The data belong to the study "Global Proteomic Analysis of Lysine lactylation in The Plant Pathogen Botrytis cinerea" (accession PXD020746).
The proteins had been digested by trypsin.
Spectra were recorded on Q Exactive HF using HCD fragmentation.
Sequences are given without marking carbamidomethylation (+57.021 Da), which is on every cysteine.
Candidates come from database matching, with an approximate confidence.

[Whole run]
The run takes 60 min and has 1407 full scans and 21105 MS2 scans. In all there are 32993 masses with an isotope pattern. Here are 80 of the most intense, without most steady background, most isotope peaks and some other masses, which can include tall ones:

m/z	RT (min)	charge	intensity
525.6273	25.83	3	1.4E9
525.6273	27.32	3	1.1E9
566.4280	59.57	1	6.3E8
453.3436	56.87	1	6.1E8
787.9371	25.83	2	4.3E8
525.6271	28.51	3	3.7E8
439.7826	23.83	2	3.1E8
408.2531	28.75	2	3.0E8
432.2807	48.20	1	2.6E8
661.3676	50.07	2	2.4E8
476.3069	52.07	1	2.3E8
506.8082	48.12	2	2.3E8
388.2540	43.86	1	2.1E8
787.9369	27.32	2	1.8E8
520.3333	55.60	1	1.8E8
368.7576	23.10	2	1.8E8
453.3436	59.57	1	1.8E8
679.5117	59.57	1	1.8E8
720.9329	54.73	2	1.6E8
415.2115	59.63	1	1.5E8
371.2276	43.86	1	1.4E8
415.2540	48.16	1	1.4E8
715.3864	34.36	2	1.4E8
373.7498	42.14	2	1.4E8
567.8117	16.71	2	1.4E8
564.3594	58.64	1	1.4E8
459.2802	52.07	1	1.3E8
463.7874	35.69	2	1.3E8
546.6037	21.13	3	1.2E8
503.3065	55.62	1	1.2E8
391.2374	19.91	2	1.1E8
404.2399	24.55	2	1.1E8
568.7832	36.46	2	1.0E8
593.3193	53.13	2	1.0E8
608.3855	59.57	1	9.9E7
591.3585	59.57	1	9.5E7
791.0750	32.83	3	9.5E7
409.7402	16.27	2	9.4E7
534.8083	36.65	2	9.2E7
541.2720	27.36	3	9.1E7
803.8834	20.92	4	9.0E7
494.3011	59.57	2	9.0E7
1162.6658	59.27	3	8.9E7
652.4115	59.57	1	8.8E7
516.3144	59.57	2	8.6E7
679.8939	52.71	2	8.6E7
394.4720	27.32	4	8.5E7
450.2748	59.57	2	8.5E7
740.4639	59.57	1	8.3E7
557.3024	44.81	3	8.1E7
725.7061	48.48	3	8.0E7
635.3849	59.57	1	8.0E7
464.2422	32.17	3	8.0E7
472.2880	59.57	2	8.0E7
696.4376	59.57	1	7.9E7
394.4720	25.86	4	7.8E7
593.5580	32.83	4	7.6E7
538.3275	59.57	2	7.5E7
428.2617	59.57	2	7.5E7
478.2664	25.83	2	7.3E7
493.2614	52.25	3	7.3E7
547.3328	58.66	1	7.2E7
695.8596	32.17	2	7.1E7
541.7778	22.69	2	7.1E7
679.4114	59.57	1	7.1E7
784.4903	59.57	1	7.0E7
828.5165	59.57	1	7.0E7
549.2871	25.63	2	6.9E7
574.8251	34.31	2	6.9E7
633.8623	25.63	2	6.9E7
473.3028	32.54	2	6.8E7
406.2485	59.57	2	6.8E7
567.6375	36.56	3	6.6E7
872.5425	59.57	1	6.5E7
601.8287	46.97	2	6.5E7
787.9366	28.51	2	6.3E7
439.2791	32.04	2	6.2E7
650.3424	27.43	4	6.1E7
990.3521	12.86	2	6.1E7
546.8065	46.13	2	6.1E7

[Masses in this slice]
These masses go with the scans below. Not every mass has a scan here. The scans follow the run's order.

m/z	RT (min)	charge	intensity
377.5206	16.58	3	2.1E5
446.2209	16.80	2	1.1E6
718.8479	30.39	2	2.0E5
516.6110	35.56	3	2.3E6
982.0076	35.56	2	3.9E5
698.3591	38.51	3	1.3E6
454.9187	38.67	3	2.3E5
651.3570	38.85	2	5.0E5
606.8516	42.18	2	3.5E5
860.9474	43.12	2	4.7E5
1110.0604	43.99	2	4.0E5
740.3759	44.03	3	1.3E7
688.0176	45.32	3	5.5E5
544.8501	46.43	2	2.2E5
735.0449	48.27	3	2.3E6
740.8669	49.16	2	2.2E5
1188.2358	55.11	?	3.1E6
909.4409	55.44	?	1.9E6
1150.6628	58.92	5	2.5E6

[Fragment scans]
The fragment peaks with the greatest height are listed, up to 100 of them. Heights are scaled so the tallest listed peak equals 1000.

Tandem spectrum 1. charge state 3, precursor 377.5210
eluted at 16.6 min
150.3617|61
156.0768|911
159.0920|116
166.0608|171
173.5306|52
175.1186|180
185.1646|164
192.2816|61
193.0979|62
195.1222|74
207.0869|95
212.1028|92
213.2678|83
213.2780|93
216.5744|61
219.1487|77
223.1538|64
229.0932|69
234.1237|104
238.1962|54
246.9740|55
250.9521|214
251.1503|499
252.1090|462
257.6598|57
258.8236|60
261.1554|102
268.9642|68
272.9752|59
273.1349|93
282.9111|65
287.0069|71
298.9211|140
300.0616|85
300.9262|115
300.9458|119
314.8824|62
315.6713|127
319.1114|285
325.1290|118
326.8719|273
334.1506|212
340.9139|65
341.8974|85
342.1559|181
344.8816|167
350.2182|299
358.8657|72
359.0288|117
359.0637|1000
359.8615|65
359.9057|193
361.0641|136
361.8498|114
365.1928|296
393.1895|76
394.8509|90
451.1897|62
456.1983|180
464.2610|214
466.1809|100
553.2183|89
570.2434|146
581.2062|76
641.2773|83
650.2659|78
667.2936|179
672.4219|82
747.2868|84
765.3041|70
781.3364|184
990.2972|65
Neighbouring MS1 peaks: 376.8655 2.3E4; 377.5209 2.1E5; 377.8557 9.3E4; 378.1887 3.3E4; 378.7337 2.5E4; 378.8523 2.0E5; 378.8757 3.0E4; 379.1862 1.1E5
Proposed peptides:
* VLHNPNNWH (confident, 99%)
Labelled peaks: {"y1": 156.08, "imm W": 159.09, "a2": 185.16, "y5++": 334.15, "y2": 342.16, "b3": 350.22, "internal LHN": 365.19, "y7-NH3++": 451.19, "y3": 456.20, "b4": 464.26, "y4-NH3": 553.22, "y4": 570.24, "y5-NH3": 650.27, "y5": 667.29, "y6": 781.34}

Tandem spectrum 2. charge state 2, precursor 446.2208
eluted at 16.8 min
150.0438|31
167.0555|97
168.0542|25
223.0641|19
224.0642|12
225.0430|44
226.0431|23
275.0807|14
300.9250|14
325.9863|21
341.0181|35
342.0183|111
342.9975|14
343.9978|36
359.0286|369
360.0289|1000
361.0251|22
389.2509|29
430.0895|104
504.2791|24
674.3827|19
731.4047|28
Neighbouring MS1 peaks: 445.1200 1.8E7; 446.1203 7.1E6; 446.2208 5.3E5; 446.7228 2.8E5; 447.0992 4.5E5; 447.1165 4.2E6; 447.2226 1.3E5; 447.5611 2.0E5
Proposed peptides:
* CGGIDK[hydroxyisobutyryl]R (possible, 40%)
Labelled peaks: {"b3": 275.08, "y2": 389.25, "y3": 504.28, "y5": 674.38, "y6": 731.40}

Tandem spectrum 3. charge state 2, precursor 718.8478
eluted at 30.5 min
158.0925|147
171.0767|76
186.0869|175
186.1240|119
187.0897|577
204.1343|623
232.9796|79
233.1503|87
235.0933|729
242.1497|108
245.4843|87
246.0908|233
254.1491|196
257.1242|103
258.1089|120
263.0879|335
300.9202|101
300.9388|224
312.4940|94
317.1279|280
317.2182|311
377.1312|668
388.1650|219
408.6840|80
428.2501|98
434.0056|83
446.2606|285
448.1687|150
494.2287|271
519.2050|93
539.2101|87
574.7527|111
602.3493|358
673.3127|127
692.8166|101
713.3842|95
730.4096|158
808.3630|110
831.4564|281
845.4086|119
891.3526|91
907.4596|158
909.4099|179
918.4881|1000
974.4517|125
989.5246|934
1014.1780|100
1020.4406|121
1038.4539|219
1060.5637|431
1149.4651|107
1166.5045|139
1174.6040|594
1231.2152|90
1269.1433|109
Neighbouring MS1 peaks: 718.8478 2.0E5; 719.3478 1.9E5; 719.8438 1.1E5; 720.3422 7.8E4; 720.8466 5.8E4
Proposed peptides:
* MMNAASTQGVEIGK (confident, 99%)
Labelled peaks: {"internal NA-CO": 158.09, "internal NA": 186.09, "y2-H2O": 186.12, "y2": 204.13, "a2": 235.09, "internal MN": 246.09, "internal NAA": 257.12, "b2": 263.09, "internal MNA": 317.13, "y3": 317.22, "b3": 377.13, "internal MNAA": 388.17, "y4-H2O": 428.25, "y4": 446.26, "b4": 448.17, "b5": 519.21, "y6": 602.35, "y7-NH3": 713.38, "y7": 730.41, "y8": 831.46, "y9": 918.49, "y10": 989.52, "y11": 1060.56, "y12": 1174.60}

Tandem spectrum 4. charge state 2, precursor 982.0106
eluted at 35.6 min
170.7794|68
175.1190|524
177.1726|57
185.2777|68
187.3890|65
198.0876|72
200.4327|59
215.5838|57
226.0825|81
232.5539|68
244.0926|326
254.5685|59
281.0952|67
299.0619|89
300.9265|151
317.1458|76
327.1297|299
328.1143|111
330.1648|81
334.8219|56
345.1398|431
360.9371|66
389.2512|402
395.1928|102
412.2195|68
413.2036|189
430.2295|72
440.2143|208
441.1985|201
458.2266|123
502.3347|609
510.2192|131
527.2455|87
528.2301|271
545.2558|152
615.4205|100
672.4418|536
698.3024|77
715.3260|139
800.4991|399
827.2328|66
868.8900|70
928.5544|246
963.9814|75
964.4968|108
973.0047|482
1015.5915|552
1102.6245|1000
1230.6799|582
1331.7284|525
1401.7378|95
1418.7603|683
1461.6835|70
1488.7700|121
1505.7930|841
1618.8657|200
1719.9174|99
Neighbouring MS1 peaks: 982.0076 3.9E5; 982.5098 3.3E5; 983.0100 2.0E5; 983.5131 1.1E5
Proposed peptides:
* QDTLSSTQSSQQGLLK[hydroxyisobutyryl]R (probable, 90%)
Labelled peaks: {"y1": 175.12, "b2-H2O": 226.08, "b2": 244.09, "a3": 317.15, "b3-H2O": 327.13, "b3-NH3": 328.11, "internal DTL": 330.16, "b3": 345.14, "y2": 389.25, "a4": 430.23, "b4-H2O": 440.21, "b4-NH3": 441.20, "b4": 458.23, "y3": 502.33, "b5-H2O": 527.25, "b5-NH3": 528.23, "b5": 545.26, "y4": 615.42, "y5": 672.44, "b7-H2O": 715.33, "y6": 800.50, "y7": 928.55, "p-H2O++": 973.00, "y8": 1015.59, "y9": 1102.62, "y10": 1230.68, "y11": 1331.73, "y12-NH3": 1401.74, "y12": 1418.76, "b14": 1461.68, "y13-NH3": 1488.77, "y13": 1505.79, "y14": 1618.87, "y15": 1719.92}

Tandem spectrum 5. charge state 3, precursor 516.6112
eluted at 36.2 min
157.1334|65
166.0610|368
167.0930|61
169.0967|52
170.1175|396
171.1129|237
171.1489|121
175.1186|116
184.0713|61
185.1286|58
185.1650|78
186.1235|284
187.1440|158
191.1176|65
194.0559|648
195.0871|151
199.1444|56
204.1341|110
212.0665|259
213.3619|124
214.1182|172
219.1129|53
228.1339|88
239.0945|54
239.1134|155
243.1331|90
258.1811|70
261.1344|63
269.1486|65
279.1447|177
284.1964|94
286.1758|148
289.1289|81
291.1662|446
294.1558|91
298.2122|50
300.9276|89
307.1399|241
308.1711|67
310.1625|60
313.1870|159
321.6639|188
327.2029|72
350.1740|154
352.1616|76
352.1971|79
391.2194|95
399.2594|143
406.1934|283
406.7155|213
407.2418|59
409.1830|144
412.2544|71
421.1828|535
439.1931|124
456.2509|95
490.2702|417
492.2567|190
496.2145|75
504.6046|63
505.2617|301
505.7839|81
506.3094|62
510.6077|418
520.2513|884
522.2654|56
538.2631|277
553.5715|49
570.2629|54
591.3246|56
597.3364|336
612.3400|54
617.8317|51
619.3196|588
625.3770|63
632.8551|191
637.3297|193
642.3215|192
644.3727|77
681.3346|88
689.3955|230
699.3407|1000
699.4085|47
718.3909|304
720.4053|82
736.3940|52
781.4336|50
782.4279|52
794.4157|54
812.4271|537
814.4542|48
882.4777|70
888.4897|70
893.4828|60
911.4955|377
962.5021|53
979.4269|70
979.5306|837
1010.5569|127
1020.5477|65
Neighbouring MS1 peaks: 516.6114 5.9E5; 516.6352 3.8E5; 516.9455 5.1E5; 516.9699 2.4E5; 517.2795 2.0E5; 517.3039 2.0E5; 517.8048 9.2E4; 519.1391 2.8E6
Proposed peptides:
* VVSRPDGTVVFESR (probable, 90%)
Labelled peaks: {"a2": 171.15, "y1": 175.12, "b2": 199.14, "a3": 258.18, "b3": 286.18, "y5-H2O++": 310.16, "b8++": 406.72, "b9++": 456.25, "b10++": 505.78, "p-H2O+++": 510.61, "y4-H2O": 520.25, "y4": 538.26, "y5-H2O": 619.32, "y5": 637.33, "y6-H2O": 718.39, "y6": 736.39, "b8-H2O": 794.42, "b8": 812.43, "b9-H2O": 893.48, "b9": 911.50, "b10": 1010.56}

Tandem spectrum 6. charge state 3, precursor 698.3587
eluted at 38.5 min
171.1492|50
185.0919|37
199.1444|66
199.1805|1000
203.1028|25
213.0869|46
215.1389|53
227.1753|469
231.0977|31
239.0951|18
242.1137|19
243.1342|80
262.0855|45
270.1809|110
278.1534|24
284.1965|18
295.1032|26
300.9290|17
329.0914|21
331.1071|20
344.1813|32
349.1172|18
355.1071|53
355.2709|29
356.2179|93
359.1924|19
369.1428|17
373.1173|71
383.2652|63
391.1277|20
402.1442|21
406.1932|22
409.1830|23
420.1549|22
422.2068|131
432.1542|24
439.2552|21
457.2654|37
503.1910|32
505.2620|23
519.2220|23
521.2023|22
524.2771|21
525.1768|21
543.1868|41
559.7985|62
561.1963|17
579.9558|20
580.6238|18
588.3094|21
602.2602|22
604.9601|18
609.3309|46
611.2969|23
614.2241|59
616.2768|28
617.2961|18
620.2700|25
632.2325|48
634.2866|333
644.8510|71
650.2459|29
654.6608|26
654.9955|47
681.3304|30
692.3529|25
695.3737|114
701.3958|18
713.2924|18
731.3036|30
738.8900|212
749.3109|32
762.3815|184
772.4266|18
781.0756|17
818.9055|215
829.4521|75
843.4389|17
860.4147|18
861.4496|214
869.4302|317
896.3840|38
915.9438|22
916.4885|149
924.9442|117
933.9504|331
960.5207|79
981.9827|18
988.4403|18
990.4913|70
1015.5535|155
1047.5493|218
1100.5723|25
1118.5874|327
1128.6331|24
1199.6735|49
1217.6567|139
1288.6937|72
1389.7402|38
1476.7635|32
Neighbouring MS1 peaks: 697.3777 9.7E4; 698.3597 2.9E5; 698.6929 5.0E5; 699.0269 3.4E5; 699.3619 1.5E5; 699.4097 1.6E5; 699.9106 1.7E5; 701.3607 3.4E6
Proposed peptides:
* LLETCSTAVASVVKPDGSMK (confident, 99%)
Labelled peaks: {"internal VV-CO": 171.15, "internal PD-CO": 185.09, "internal VV": 199.14, "a2": 199.18, "internal ET-CO": 203.10, "internal PD": 213.09, "internal LE-CO": 215.14, "b2": 227.18, "internal ET": 231.10, "internal LE": 243.13, "internal TC": 262.09, "y2": 278.15, "internal TCS-H2O": 331.11, "internal LET": 344.18, "internal TCS": 349.12, "b3": 356.22, "internal STAV": 359.19, "internal ETC-H2O": 373.12, "internal ETC": 391.13, "internal CSTA": 420.15, "y4": 422.21, "b4-H2O": 439.26, "b4": 457.27, "y5-H2O": 519.22, "y10++": 524.28, "y11++": 559.80, "y17+++": 579.96, "y12++": 609.33, "y6-H2O": 616.28, "b5": 617.30, "y6": 634.29, "y13++": 644.85, "p-H2O+++": 692.35, "y14++": 695.37, "y15++": 738.89, "y7": 762.38, "y16++": 818.91, "y8-H2O": 843.44, "y8": 861.45, "y17++": 869.43, "y18-H2O++": 924.94, "y18++": 933.95, "y9": 960.52, "y19-NH3++": 981.98, "y19++": 990.49, "y10": 1047.55, "y11-H2O": 1100.57, "y11": 1118.59, "y12": 1217.66, "y13": 1288.69, "y14": 1389.74, "y15": 1476.76}

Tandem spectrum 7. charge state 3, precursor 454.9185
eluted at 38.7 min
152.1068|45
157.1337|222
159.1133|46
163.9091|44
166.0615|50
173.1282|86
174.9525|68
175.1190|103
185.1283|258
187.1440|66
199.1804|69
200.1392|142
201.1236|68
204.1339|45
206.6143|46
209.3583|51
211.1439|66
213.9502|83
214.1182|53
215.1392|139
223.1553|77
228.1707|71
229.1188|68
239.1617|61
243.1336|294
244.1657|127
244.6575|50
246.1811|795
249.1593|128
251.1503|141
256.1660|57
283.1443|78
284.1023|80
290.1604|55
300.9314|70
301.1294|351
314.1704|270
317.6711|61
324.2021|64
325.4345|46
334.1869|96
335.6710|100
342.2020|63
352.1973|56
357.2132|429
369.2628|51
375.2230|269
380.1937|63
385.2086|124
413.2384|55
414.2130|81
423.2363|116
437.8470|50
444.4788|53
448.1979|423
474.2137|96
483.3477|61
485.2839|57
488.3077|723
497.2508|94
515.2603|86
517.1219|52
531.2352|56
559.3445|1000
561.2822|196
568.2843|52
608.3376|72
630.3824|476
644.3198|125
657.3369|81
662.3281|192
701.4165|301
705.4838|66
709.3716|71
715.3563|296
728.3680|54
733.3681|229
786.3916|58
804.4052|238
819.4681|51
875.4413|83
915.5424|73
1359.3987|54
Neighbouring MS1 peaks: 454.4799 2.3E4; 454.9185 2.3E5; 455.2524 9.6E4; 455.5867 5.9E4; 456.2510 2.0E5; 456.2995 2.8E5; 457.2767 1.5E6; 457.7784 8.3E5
Proposed peptides:
* FYHLTAAALEVK (confident, 99%)
Labelled peaks: {"internal AL-CO": 157.13, "internal AL": 185.13, "internal LT-CO": 187.14, "internal EV-CO": 201.12, "internal AAA": 214.12, "internal LT": 215.14, "internal HL-CO": 223.16, "y2-H2O": 228.17, "internal EV": 229.12, "internal LE": 243.13, "y4++": 244.66, "y2": 246.18, "internal HL": 251.15, "internal AAL": 256.17, "a2": 283.14, "internal YH": 301.13, "internal ALE": 314.17, "internal HLT-H2O": 334.19, "internal LEV": 342.20, "internal HLT": 352.20, "y3-H2O": 357.21, "y3": 375.22, "internal AALE": 385.21, "internal ALEV": 413.24, "internal YHL": 414.21, "internal HLTA": 423.24, "b3": 448.20, "y4": 488.31, "internal YHLT": 515.26, "y5": 559.34, "b4": 561.28, "y11++": 608.34, "y6": 630.38, "b5-H2O": 644.32, "b5": 662.33, "y7": 701.42, "b6-H2O": 715.36, "b6": 733.37, "b7-H2O": 786.39, "b7": 804.41, "b8": 875.44, "y9": 915.54}

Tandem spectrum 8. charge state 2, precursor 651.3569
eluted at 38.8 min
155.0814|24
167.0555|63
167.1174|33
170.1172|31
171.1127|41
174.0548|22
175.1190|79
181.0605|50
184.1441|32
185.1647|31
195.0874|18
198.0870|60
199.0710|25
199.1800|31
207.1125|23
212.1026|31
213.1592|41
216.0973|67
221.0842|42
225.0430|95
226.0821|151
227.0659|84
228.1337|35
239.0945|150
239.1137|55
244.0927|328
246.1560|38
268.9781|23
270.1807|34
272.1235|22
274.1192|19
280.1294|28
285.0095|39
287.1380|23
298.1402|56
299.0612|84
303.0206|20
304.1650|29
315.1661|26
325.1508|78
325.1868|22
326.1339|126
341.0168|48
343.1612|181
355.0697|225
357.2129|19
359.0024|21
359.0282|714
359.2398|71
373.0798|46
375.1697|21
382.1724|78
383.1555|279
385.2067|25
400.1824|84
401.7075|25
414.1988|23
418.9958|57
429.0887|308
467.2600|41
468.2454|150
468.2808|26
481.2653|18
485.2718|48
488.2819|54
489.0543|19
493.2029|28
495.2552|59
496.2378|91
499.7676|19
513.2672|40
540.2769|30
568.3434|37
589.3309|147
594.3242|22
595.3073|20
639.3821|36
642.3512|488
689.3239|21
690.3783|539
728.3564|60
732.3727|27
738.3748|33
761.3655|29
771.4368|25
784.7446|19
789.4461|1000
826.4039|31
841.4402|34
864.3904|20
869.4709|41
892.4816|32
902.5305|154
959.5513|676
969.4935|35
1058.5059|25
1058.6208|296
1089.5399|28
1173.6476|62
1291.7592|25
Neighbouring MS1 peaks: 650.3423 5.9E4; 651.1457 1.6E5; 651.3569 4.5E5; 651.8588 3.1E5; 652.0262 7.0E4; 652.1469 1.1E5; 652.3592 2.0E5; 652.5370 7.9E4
Proposed peptides:
* QDVGIVTTEIAR (confident, 99%)
Labelled peaks: {"internal GI": 171.11, "y1": 175.12, "internal IV-CO": 185.16, "internal IV": 213.16, "a2": 216.10, "b2-H2O": 226.08, "b2-NH3": 227.07, "b2": 244.09, "y2": 246.16, "internal VGI": 270.18, "internal DVG": 272.12, "a3": 315.17, "b3-H2O": 325.15, "b3-NH3": 326.13, "b3": 343.16, "y3": 359.24, "b4-H2O": 382.17, "b4-NH3": 383.16, "internal DVGI": 385.21, "b4": 400.18, "a5": 485.27, "y4": 488.28, "b5-H2O": 495.26, "b5-NH3": 496.24, "b5": 513.27, "y5": 589.33, "b6-H2O": 594.32, "b6-NH3": 595.31, "p-H2O++": 642.35, "y6": 690.38, "y7-H2O": 771.44, "y7": 789.45, "y8": 902.53, "y9": 959.55, "y10": 1058.62, "y11": 1173.65}

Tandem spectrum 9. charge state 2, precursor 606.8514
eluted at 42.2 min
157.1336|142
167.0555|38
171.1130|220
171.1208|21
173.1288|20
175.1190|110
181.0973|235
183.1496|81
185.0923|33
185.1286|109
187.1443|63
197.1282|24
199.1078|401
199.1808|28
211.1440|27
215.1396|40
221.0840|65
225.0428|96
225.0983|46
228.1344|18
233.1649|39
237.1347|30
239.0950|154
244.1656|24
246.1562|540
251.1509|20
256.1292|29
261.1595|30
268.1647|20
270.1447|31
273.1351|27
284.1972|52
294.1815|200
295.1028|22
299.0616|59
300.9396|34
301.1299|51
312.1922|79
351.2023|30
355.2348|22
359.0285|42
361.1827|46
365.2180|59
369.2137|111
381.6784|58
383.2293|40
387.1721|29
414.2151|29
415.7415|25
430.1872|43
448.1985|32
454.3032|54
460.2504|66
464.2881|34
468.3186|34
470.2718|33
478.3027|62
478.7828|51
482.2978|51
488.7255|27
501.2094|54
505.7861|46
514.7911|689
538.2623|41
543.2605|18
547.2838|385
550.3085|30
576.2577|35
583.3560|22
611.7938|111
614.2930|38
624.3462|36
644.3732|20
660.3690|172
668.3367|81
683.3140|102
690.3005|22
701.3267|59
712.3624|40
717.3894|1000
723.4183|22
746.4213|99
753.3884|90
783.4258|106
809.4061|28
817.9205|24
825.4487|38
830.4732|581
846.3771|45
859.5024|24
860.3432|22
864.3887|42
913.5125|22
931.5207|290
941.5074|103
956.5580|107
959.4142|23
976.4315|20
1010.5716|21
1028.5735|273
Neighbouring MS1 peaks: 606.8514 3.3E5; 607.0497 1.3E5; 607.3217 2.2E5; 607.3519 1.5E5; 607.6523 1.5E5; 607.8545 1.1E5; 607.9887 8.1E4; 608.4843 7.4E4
Proposed peptides:
* LAPTIGISVDAR (confident, 99%)
Labelled peaks: {"a2": 157.13, "internal IG": 171.11, "y1": 175.12, "internal PT-H2O": 181.10, "b2": 185.13, "internal TI-CO": 187.14, "internal TI-H2O": 197.13, "internal PT": 199.11, "internal TI": 215.14, "y2": 246.16, "internal APT": 270.14, "internal IGI": 284.20, "internal PTI-H2O": 294.18, "internal PTI": 312.19, "a4": 355.23, "y3": 361.18, "b4-H2O": 365.22, "internal PTIG": 369.21, "b4": 383.23, "y8++": 415.74, "y4": 460.25, "b5-H2O": 478.30, "internal PTIGI": 482.30, "y10-H2O++": 505.79, "y10++": 514.79, "y5": 547.28, "y11++": 550.31, "y6": 660.37, "y7": 717.39, "y8": 830.47, "y9-H2O": 913.51, "y9": 931.52, "y10-H2O": 1010.57, "y10": 1028.57}
Apparently also in the isolation window: HSEFISYPIYLHVSK (3+, m/z 607.32): b2 225.10, y4 470.27, b4 501.21, y5 583.36, b5 614.29, b6 701.33, y6 746.42, y7 859.50, b7 864.39, y8 956.56

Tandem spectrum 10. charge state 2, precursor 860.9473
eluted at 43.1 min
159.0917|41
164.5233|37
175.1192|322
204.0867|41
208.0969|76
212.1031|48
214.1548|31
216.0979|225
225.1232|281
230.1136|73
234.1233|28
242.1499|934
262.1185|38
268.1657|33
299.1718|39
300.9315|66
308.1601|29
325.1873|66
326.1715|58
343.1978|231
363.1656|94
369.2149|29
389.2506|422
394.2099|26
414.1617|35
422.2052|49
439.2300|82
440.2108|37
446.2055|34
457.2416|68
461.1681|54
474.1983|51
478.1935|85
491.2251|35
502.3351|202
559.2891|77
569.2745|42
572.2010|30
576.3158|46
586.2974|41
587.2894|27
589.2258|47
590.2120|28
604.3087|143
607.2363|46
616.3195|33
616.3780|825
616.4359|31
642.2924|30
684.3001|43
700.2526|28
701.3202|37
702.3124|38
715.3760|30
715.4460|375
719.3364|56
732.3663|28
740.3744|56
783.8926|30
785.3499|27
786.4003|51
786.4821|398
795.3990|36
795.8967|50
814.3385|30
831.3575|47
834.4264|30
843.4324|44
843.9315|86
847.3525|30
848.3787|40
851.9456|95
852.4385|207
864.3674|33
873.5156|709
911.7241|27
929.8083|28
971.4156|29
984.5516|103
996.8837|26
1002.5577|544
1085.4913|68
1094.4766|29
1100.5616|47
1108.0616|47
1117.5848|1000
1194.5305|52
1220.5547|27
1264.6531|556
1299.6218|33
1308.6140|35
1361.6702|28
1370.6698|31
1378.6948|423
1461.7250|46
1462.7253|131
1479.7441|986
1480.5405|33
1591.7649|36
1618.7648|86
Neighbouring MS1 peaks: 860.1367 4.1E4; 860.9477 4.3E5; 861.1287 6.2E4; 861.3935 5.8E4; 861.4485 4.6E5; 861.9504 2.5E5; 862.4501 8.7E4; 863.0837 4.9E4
Proposed peptides:
* LQTNFDESAVNIK[hydroxyisobutyryl]R (probable, 90%)
Labelled peaks: {"y1": 175.12, "internal QT-H2O": 212.10, "a2": 214.15, "internal TN": 216.10, "b2-NH3": 225.12, "internal QT": 230.11, "internal NF-CO": 234.12, "b2": 242.15, "internal NF": 262.12, "b3-H2O": 325.19, "b3-NH3": 326.17, "b3": 343.20, "internal TNF": 363.17, "y2": 389.25, "b4-H2O": 439.23, "b4-NH3": 440.21, "b4": 457.24, "internal TNFD": 478.19, "internal QTNF": 491.23, "y3": 502.34, "a5": 576.32, "b5-H2O": 586.30, "b5": 604.31, "y4": 616.38, "b6-H2O": 701.32, "b6-NH3": 702.31, "y5": 715.45, "b6": 719.34, "y12++": 740.37, "y6": 786.48, "y13-H2O++": 795.40, "y13-NH3++": 795.90, "b7-NH3": 831.36, "b7": 848.38, "p-H2O++": 851.95, "p-NH3++": 852.44, "y7": 873.52, "y8-H2O": 984.55, "y8": 1002.56, "y9-NH3": 1100.56, "y9": 1117.58, "y10": 1264.65, "y11-NH3": 1361.67, "y11": 1378.69, "y12-H2O": 1461.73, "y12-NH3": 1462.73, "y12": 1479.74}

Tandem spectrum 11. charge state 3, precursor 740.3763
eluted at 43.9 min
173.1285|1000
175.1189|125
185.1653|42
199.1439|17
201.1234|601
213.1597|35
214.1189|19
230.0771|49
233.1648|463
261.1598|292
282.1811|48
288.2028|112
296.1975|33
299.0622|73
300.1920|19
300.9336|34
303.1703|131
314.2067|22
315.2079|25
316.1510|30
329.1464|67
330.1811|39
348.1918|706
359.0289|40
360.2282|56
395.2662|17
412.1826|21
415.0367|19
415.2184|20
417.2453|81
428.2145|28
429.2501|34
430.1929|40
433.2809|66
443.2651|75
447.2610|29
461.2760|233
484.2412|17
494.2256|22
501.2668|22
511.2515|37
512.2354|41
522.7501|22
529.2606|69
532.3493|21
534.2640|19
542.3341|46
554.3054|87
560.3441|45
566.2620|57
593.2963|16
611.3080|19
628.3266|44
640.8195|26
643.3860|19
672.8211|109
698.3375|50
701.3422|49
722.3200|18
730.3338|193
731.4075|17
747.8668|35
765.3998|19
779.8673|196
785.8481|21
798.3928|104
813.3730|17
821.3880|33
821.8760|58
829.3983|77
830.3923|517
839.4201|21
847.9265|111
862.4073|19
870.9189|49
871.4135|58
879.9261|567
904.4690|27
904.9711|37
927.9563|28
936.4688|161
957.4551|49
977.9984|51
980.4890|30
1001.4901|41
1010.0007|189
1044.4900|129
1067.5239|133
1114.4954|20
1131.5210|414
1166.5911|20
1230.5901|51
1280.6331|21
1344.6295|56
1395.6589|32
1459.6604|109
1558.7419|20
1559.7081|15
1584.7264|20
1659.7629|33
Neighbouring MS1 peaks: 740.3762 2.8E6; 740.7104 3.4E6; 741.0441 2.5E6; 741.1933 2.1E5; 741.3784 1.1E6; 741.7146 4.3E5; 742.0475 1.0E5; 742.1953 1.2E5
Proposed peptides:
* SIFIVTVDNVSSQQM[Oxidation]HEIR (confident, 99%)
Labelled peaks: {"a2": 173.13, "y1": 175.12, "internal IV-CO": 185.17, "b2": 201.12, "internal IV": 213.16, "internal NV": 214.12, "internal DN": 230.08, "internal IF-CO": 233.16, "internal IF": 261.16, "internal VTV-H2O": 282.18, "y2": 288.20, "internal IVT-H2O": 296.20, "internal VTV": 300.19, "internal IVT": 314.21, "internal TVD": 316.15, "internal VDN": 329.15, "b3-H2O": 330.18, "b3": 348.19, "internal FIV": 360.23, "internal VTVD": 415.22, "y3": 417.25, "internal VDNV": 428.21, "internal TVDN": 430.19, "a4": 433.28, "b4-H2O": 443.27, "b4": 461.28, "y8++": 522.75, "a5": 532.35, "y9-CH4SO++": 534.26, "b5-H2O": 542.33, "y4": 554.31, "b5": 560.34, "y9++": 566.26, "y11-CH4SO++": 640.82, "b6-H2O": 643.39, "y11++": 672.82, "y12-CH4SO++": 698.34, "y5": 701.34, "y12++": 730.33, "y13-CH4SO++": 747.87, "y6-CH4SO": 765.40, "y13++": 779.87, "y14-CH4SO++": 798.39, "y14-H2O++": 821.39, "y14-NH3++": 821.88, "y6": 829.40, "y14++": 830.39, "y15-CH4SO++": 847.93, "y15-H2O++": 870.92, "y15-NH3++": 871.41, "y15++": 879.93, "y16-CH4SO++": 904.47, "y16-CH4SO++ iso1": 904.97, "y16-NH3++": 927.96, "y16++": 936.47, "y7": 957.46, "y17-CH4SO++": 978.00, "y8-CH4SO": 980.49, "y17-NH3++": 1001.49, "y17++": 1010.00, "y8": 1044.49, "y9-CH4SO": 1067.52, "y9-NH3": 1114.50, "y9": 1131.52, "y10-CH4SO": 1166.59, "y10": 1230.59, "y11-CH4SO": 1280.63, "y11": 1344.63, "y12-CH4SO": 1395.66, "y12": 1459.66, "y14": 1659.76}

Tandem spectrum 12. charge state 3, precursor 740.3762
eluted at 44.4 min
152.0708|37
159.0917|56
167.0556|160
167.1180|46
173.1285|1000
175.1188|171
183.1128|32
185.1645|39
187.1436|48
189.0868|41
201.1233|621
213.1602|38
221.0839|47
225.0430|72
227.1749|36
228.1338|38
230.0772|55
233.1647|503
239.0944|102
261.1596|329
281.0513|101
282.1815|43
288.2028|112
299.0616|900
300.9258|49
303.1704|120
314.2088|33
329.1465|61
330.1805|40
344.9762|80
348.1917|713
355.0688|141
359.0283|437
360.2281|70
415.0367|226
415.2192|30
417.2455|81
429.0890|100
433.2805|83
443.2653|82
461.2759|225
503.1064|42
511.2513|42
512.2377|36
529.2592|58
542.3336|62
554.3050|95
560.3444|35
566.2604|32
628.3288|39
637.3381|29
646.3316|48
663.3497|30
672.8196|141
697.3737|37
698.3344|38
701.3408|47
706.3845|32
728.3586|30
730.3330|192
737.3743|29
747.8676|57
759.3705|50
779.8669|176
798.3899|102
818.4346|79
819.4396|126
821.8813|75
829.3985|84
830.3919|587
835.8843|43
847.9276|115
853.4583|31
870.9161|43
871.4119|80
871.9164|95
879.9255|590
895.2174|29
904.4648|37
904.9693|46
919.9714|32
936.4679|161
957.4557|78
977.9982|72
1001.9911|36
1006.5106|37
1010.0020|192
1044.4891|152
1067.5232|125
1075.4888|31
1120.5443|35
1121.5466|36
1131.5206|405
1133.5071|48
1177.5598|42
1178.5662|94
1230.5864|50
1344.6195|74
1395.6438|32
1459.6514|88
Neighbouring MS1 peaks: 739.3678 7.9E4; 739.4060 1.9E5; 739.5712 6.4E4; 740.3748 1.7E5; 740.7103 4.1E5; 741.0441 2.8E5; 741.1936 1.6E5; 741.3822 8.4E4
Same precursor as scan 11 and at about the same time. Recurring here: that scan's y11++, y12, y12++, y13++, y14++, y15++, y16++ and y17++.
Proposed peptides:
* SIFIVTVDNVSSQQM[Oxidation]HEIR (confident, 99%)
Labelled peaks: {"a2": 173.13, "y1": 175.12, "b2-H2O": 183.11, "internal IV-CO": 185.16, "b2": 201.12, "internal IV": 213.16, "internal DN": 230.08, "internal IF-CO": 233.16, "internal IF": 261.16, "y2": 288.20, "internal IVT": 314.21, "internal VDN": 329.15, "b3-H2O": 330.18, "b3": 348.19, "internal FIV": 360.23, "internal VTVD": 415.22, "y3": 417.25, "a4": 433.28, "b4-H2O": 443.27, "b4": 461.28, "b5-H2O": 542.33, "y4": 554.31, "b5": 560.34, "y9++": 566.26, "y5-CH4SO": 637.34, "y11++": 672.82, "y12-CH4SO++": 698.33, "y5": 701.34, "y12++": 730.33, "y13-CH4SO++": 747.87, "y13++": 779.87, "y14-CH4SO++": 798.39, "y14-NH3++": 821.88, "y6": 829.40, "y14++": 830.39, "y15-CH4SO++": 847.93, "y15-H2O++": 870.92, "y15-NH3++": 871.41, "y15-NH3++ iso1": 871.92, "y15++": 879.93, "y16-CH4SO++": 904.46, "y16-CH4SO++ iso1": 904.97, "y16++": 936.47, "y7": 957.46, "y17-CH4SO++": 978.00, "y17++": 1010.00, "y8": 1044.49, "y9-CH4SO": 1067.52, "y9": 1131.52, "y10": 1230.59, "y12": 1459.65}

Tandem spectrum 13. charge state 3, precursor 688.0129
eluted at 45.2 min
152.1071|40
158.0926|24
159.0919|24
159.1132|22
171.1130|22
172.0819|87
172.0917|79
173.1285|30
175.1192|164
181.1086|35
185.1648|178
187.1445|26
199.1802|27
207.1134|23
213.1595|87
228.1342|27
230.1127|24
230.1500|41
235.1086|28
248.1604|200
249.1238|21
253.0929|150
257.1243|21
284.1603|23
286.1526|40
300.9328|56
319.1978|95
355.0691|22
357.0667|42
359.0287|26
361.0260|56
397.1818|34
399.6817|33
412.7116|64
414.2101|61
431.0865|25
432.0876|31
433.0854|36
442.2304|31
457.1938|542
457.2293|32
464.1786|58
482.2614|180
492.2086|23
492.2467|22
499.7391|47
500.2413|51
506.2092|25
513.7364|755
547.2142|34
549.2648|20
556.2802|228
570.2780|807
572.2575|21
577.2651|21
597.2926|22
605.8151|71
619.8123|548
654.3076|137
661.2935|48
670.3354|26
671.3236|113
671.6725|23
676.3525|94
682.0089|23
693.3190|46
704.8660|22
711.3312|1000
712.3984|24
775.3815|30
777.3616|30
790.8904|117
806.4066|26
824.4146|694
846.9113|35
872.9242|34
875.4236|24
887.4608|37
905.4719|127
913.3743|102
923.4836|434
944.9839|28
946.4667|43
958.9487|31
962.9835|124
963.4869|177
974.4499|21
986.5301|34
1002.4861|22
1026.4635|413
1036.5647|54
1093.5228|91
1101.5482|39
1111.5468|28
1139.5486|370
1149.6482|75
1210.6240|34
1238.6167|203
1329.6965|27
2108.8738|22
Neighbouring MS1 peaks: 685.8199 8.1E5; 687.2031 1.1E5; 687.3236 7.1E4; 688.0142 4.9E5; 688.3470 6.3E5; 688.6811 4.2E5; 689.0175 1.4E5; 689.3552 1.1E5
Proposed peptides:
* HDYRPEDLIVIGGDYATK (confident, 99%)
Labelled peaks: {"internal IG": 171.11, "internal IV-CO": 185.16, "internal YA-CO": 207.11, "internal IV": 213.16, "internal IGG": 228.13, "y2-H2O": 230.15, "internal YA": 235.11, "y2": 248.16, "b2": 253.09, "y3": 319.20, "b6++": 399.68, "y8++": 412.71, "b7++": 457.19, "y4": 482.26, "b8++": 513.74, "b9++": 570.28, "b4": 572.26, "y5": 597.29, "b10++": 619.81, "y6": 654.31, "b11++": 676.35, "p-H2O+++": 682.01, "y7-H2O": 693.32, "b12++": 704.87, "y7": 711.33, "b14++": 790.89, "y8-H2O": 806.41, "y8": 824.41, "y16++": 905.47, "b7": 913.37, "y9": 923.48, "y17++": 962.98, "y17++ iso1": 963.49, "b8": 1026.46, "y10": 1036.56, "a9": 1111.55, "b9": 1139.55, "y11": 1149.65, "a10": 1210.62, "b10": 1238.62}

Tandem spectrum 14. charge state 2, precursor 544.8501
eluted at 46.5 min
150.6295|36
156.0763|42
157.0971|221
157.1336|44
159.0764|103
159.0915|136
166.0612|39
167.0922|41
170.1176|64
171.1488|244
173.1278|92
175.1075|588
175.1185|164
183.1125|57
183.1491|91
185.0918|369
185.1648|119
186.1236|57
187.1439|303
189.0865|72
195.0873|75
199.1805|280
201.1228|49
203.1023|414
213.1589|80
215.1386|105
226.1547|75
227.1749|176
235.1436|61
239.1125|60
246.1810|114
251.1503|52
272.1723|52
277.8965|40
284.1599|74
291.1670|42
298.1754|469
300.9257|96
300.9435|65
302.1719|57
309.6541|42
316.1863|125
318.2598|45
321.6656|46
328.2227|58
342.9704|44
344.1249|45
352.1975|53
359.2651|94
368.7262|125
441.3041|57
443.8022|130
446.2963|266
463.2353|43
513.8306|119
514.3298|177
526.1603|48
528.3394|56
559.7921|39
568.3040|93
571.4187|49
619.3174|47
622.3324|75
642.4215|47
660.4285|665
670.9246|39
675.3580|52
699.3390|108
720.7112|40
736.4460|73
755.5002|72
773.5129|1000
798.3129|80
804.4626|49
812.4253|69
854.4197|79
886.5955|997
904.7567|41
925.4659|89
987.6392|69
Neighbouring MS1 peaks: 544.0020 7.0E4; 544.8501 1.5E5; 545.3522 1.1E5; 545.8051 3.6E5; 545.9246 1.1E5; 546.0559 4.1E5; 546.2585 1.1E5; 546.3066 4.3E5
Proposed peptides:
* TTLLK[hydroxyisobutyryl]SLVK (probable, 90%)
Labelled peaks: {"internal SL-CO": 173.13, "a2": 175.11, "internal SL-H2O": 183.11, "b2-H2O": 185.09, "internal LV-CO": 185.16, "internal LL-CO": 199.18, "internal SL": 201.12, "b2": 203.10, "internal LV": 213.16, "y4-NH3++": 215.14, "internal LL": 227.17, "y2": 246.18, "internal K[hydroxyisobutyryl]S-H2O": 284.16, "b3-H2O": 298.18, "internal K[hydroxyisobutyryl]S": 302.17, "b3": 316.19, "internal LK[hydroxyisobutyryl]": 328.22, "y3": 359.27, "internal LLK[hydroxyisobutyryl]": 441.30, "y7++": 443.80, "y4": 446.30, "internal LLK[hydroxyisobutyryl]S": 528.34, "y5-H2O": 642.42, "y5": 660.43, "y6-H2O": 755.50, "y6": 773.51, "y7": 886.60, "y8": 987.64}

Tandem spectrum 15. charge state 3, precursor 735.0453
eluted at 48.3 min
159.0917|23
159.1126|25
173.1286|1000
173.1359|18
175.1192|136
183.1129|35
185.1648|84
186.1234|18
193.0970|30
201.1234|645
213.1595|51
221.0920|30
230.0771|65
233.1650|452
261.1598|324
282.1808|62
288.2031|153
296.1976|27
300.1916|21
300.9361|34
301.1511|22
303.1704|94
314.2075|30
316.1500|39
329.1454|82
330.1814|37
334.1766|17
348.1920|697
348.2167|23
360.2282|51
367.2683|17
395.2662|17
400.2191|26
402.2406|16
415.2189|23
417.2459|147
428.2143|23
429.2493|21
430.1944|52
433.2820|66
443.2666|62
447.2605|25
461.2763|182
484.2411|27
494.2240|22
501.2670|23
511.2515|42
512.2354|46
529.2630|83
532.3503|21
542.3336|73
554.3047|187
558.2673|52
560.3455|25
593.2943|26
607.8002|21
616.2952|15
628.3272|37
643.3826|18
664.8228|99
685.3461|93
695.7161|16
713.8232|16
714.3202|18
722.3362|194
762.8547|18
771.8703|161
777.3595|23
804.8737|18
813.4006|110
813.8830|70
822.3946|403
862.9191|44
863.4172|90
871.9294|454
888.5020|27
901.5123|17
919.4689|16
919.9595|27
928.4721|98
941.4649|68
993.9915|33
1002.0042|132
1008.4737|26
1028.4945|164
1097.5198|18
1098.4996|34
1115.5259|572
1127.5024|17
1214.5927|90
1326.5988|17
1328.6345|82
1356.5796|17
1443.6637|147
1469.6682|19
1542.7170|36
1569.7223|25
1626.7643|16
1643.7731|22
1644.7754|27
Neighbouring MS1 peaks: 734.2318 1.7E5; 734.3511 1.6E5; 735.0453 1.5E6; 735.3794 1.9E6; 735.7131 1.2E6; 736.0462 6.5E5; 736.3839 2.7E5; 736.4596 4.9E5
Relative to scan 12, the neutral mass is about 15.99 Da lighter. Recurring here: scan 12's b2, b3, b4, b5, y1, y2, y3 and y4. Moved by the same mass: scan 12's y5 to 685.35, y6 to 813.40, y7 to 941.46, y8 to 1028.49, y9 to 1115.53.
Proposed peptides:
* SIFIVTVDNVSSQQMHEIR (confident, 99%)
Labelled peaks: {"a2": 173.13, "y1": 175.12, "b2-H2O": 183.11, "internal IV-CO": 185.16, "b2": 201.12, "internal IV": 213.16, "internal DN": 230.08, "internal IF-CO": 233.17, "internal IF": 261.16, "internal VTV-H2O": 282.18, "y2": 288.20, "internal IVT-H2O": 296.20, "internal VTV": 300.19, "internal NVS": 301.15, "internal IVT": 314.21, "internal TVD": 316.15, "internal VDN": 329.15, "b3-H2O": 330.18, "b3": 348.19, "internal FIV": 360.23, "y3-NH3": 400.22, "internal VTVD": 415.22, "y3": 417.25, "internal VDNV": 428.21, "internal TVDN": 430.19, "a4": 433.28, "b4-H2O": 443.27, "b4": 461.28, "a5": 532.35, "b5-H2O": 542.33, "y4": 554.30, "y9++": 558.27, "b5": 560.35, "y10++": 607.80, "b6-H2O": 643.38, "y11++": 664.82, "y5": 685.35, "y12-NH3++": 713.82, "y12-NH3++ iso1": 714.32, "y12++": 722.34, "y13++": 771.87, "y6": 813.40, "y14-NH3++": 813.88, "y14++": 822.39, "y15-H2O++": 862.92, "y15-NH3++": 863.42, "y15++": 871.93, "y16-H2O++": 919.47, "y16-NH3++": 919.96, "y16++": 928.47, "y7": 941.46, "y17++": 1002.00, "y8": 1028.49, "y9-H2O": 1097.52, "y9-NH3": 1098.50, "y9": 1115.53, "y10": 1214.59, "y11": 1328.63, "y12": 1443.66, "y14-NH3": 1626.76, "y14": 1643.77, "y14 iso1": 1644.78}

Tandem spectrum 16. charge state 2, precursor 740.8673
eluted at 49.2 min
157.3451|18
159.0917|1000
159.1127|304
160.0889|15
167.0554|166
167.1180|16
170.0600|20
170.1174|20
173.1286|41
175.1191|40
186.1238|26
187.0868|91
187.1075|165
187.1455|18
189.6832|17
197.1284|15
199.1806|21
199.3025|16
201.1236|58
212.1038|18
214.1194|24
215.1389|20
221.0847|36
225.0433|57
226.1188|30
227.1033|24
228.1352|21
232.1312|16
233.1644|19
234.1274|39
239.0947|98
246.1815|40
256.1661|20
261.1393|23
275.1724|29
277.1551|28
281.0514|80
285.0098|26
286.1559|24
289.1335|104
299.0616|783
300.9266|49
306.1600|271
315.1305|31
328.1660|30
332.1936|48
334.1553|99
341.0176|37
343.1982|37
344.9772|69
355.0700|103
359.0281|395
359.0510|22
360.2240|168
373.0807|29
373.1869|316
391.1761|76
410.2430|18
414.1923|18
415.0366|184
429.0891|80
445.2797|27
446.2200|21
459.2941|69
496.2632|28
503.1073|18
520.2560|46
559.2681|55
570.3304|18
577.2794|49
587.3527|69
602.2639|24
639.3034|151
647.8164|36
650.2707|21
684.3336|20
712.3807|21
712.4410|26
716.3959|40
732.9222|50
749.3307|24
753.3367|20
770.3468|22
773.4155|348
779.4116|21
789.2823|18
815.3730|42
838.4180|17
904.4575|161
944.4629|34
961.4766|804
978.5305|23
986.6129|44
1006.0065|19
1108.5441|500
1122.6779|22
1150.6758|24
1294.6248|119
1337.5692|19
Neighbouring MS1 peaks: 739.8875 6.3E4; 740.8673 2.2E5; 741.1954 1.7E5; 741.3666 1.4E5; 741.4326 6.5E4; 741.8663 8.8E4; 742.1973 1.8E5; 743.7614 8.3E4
Proposed peptides:
* SVWFGMGEQVNVK (confident, 99%)
Labelled peaks: {"imm W": 159.09, "a2": 159.11, "internal VN-CO": 186.12, "b2": 187.11, "internal VN": 214.12, "internal QV": 228.14, "y2": 246.18, "internal VW": 286.16, "internal WF-CO": 306.16, "internal GEQ": 315.13, "internal WF": 334.16, "y3-NH3": 343.20, "y3": 360.22, "b3": 373.19, "internal WFG": 391.18, "y4": 459.29, "b4": 520.26, "b5-H2O": 559.27, "y5-NH3": 570.33, "b5": 577.28, "y5": 587.35, "y11-NH3++": 639.30, "y11++": 647.82, "y6": 716.40, "y7": 773.42, "y8": 904.46, "y9": 961.48, "y10": 1108.54, "y11": 1294.62}

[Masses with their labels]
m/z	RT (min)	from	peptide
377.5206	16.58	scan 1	VLHNPNNWH
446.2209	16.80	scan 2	CGGIDK[hydroxyisobutyryl]R (only a guess)
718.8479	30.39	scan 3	MMNAASTQGVEIGK
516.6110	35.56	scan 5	VVSRPDGTVVFESR
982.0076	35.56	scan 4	QDTLSSTQSSQQGLLK[hydroxyisobutyryl]R
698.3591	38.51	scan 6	LLETCSTAVASVVKPDGSMK
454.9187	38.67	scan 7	FYHLTAAALEVK
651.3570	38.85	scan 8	QDVGIVTTEIAR
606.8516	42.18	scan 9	LAPTIGISVDAR
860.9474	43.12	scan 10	LQTNFDESAVNIK[hydroxyisobutyryl]R
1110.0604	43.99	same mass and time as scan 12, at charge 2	SIFIVTVDNVSSQQM[Oxidation]HEIR
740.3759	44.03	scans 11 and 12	SIFIVTVDNVSSQQM[Oxidation]HEIR
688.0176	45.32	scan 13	HDYRPEDLIVIGGDYATK
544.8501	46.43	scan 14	TTLLK[hydroxyisobutyryl]SLVK
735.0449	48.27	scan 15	SIFIVTVDNVSSQQMHEIR
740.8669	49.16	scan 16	SVWFGMGEQVNVK
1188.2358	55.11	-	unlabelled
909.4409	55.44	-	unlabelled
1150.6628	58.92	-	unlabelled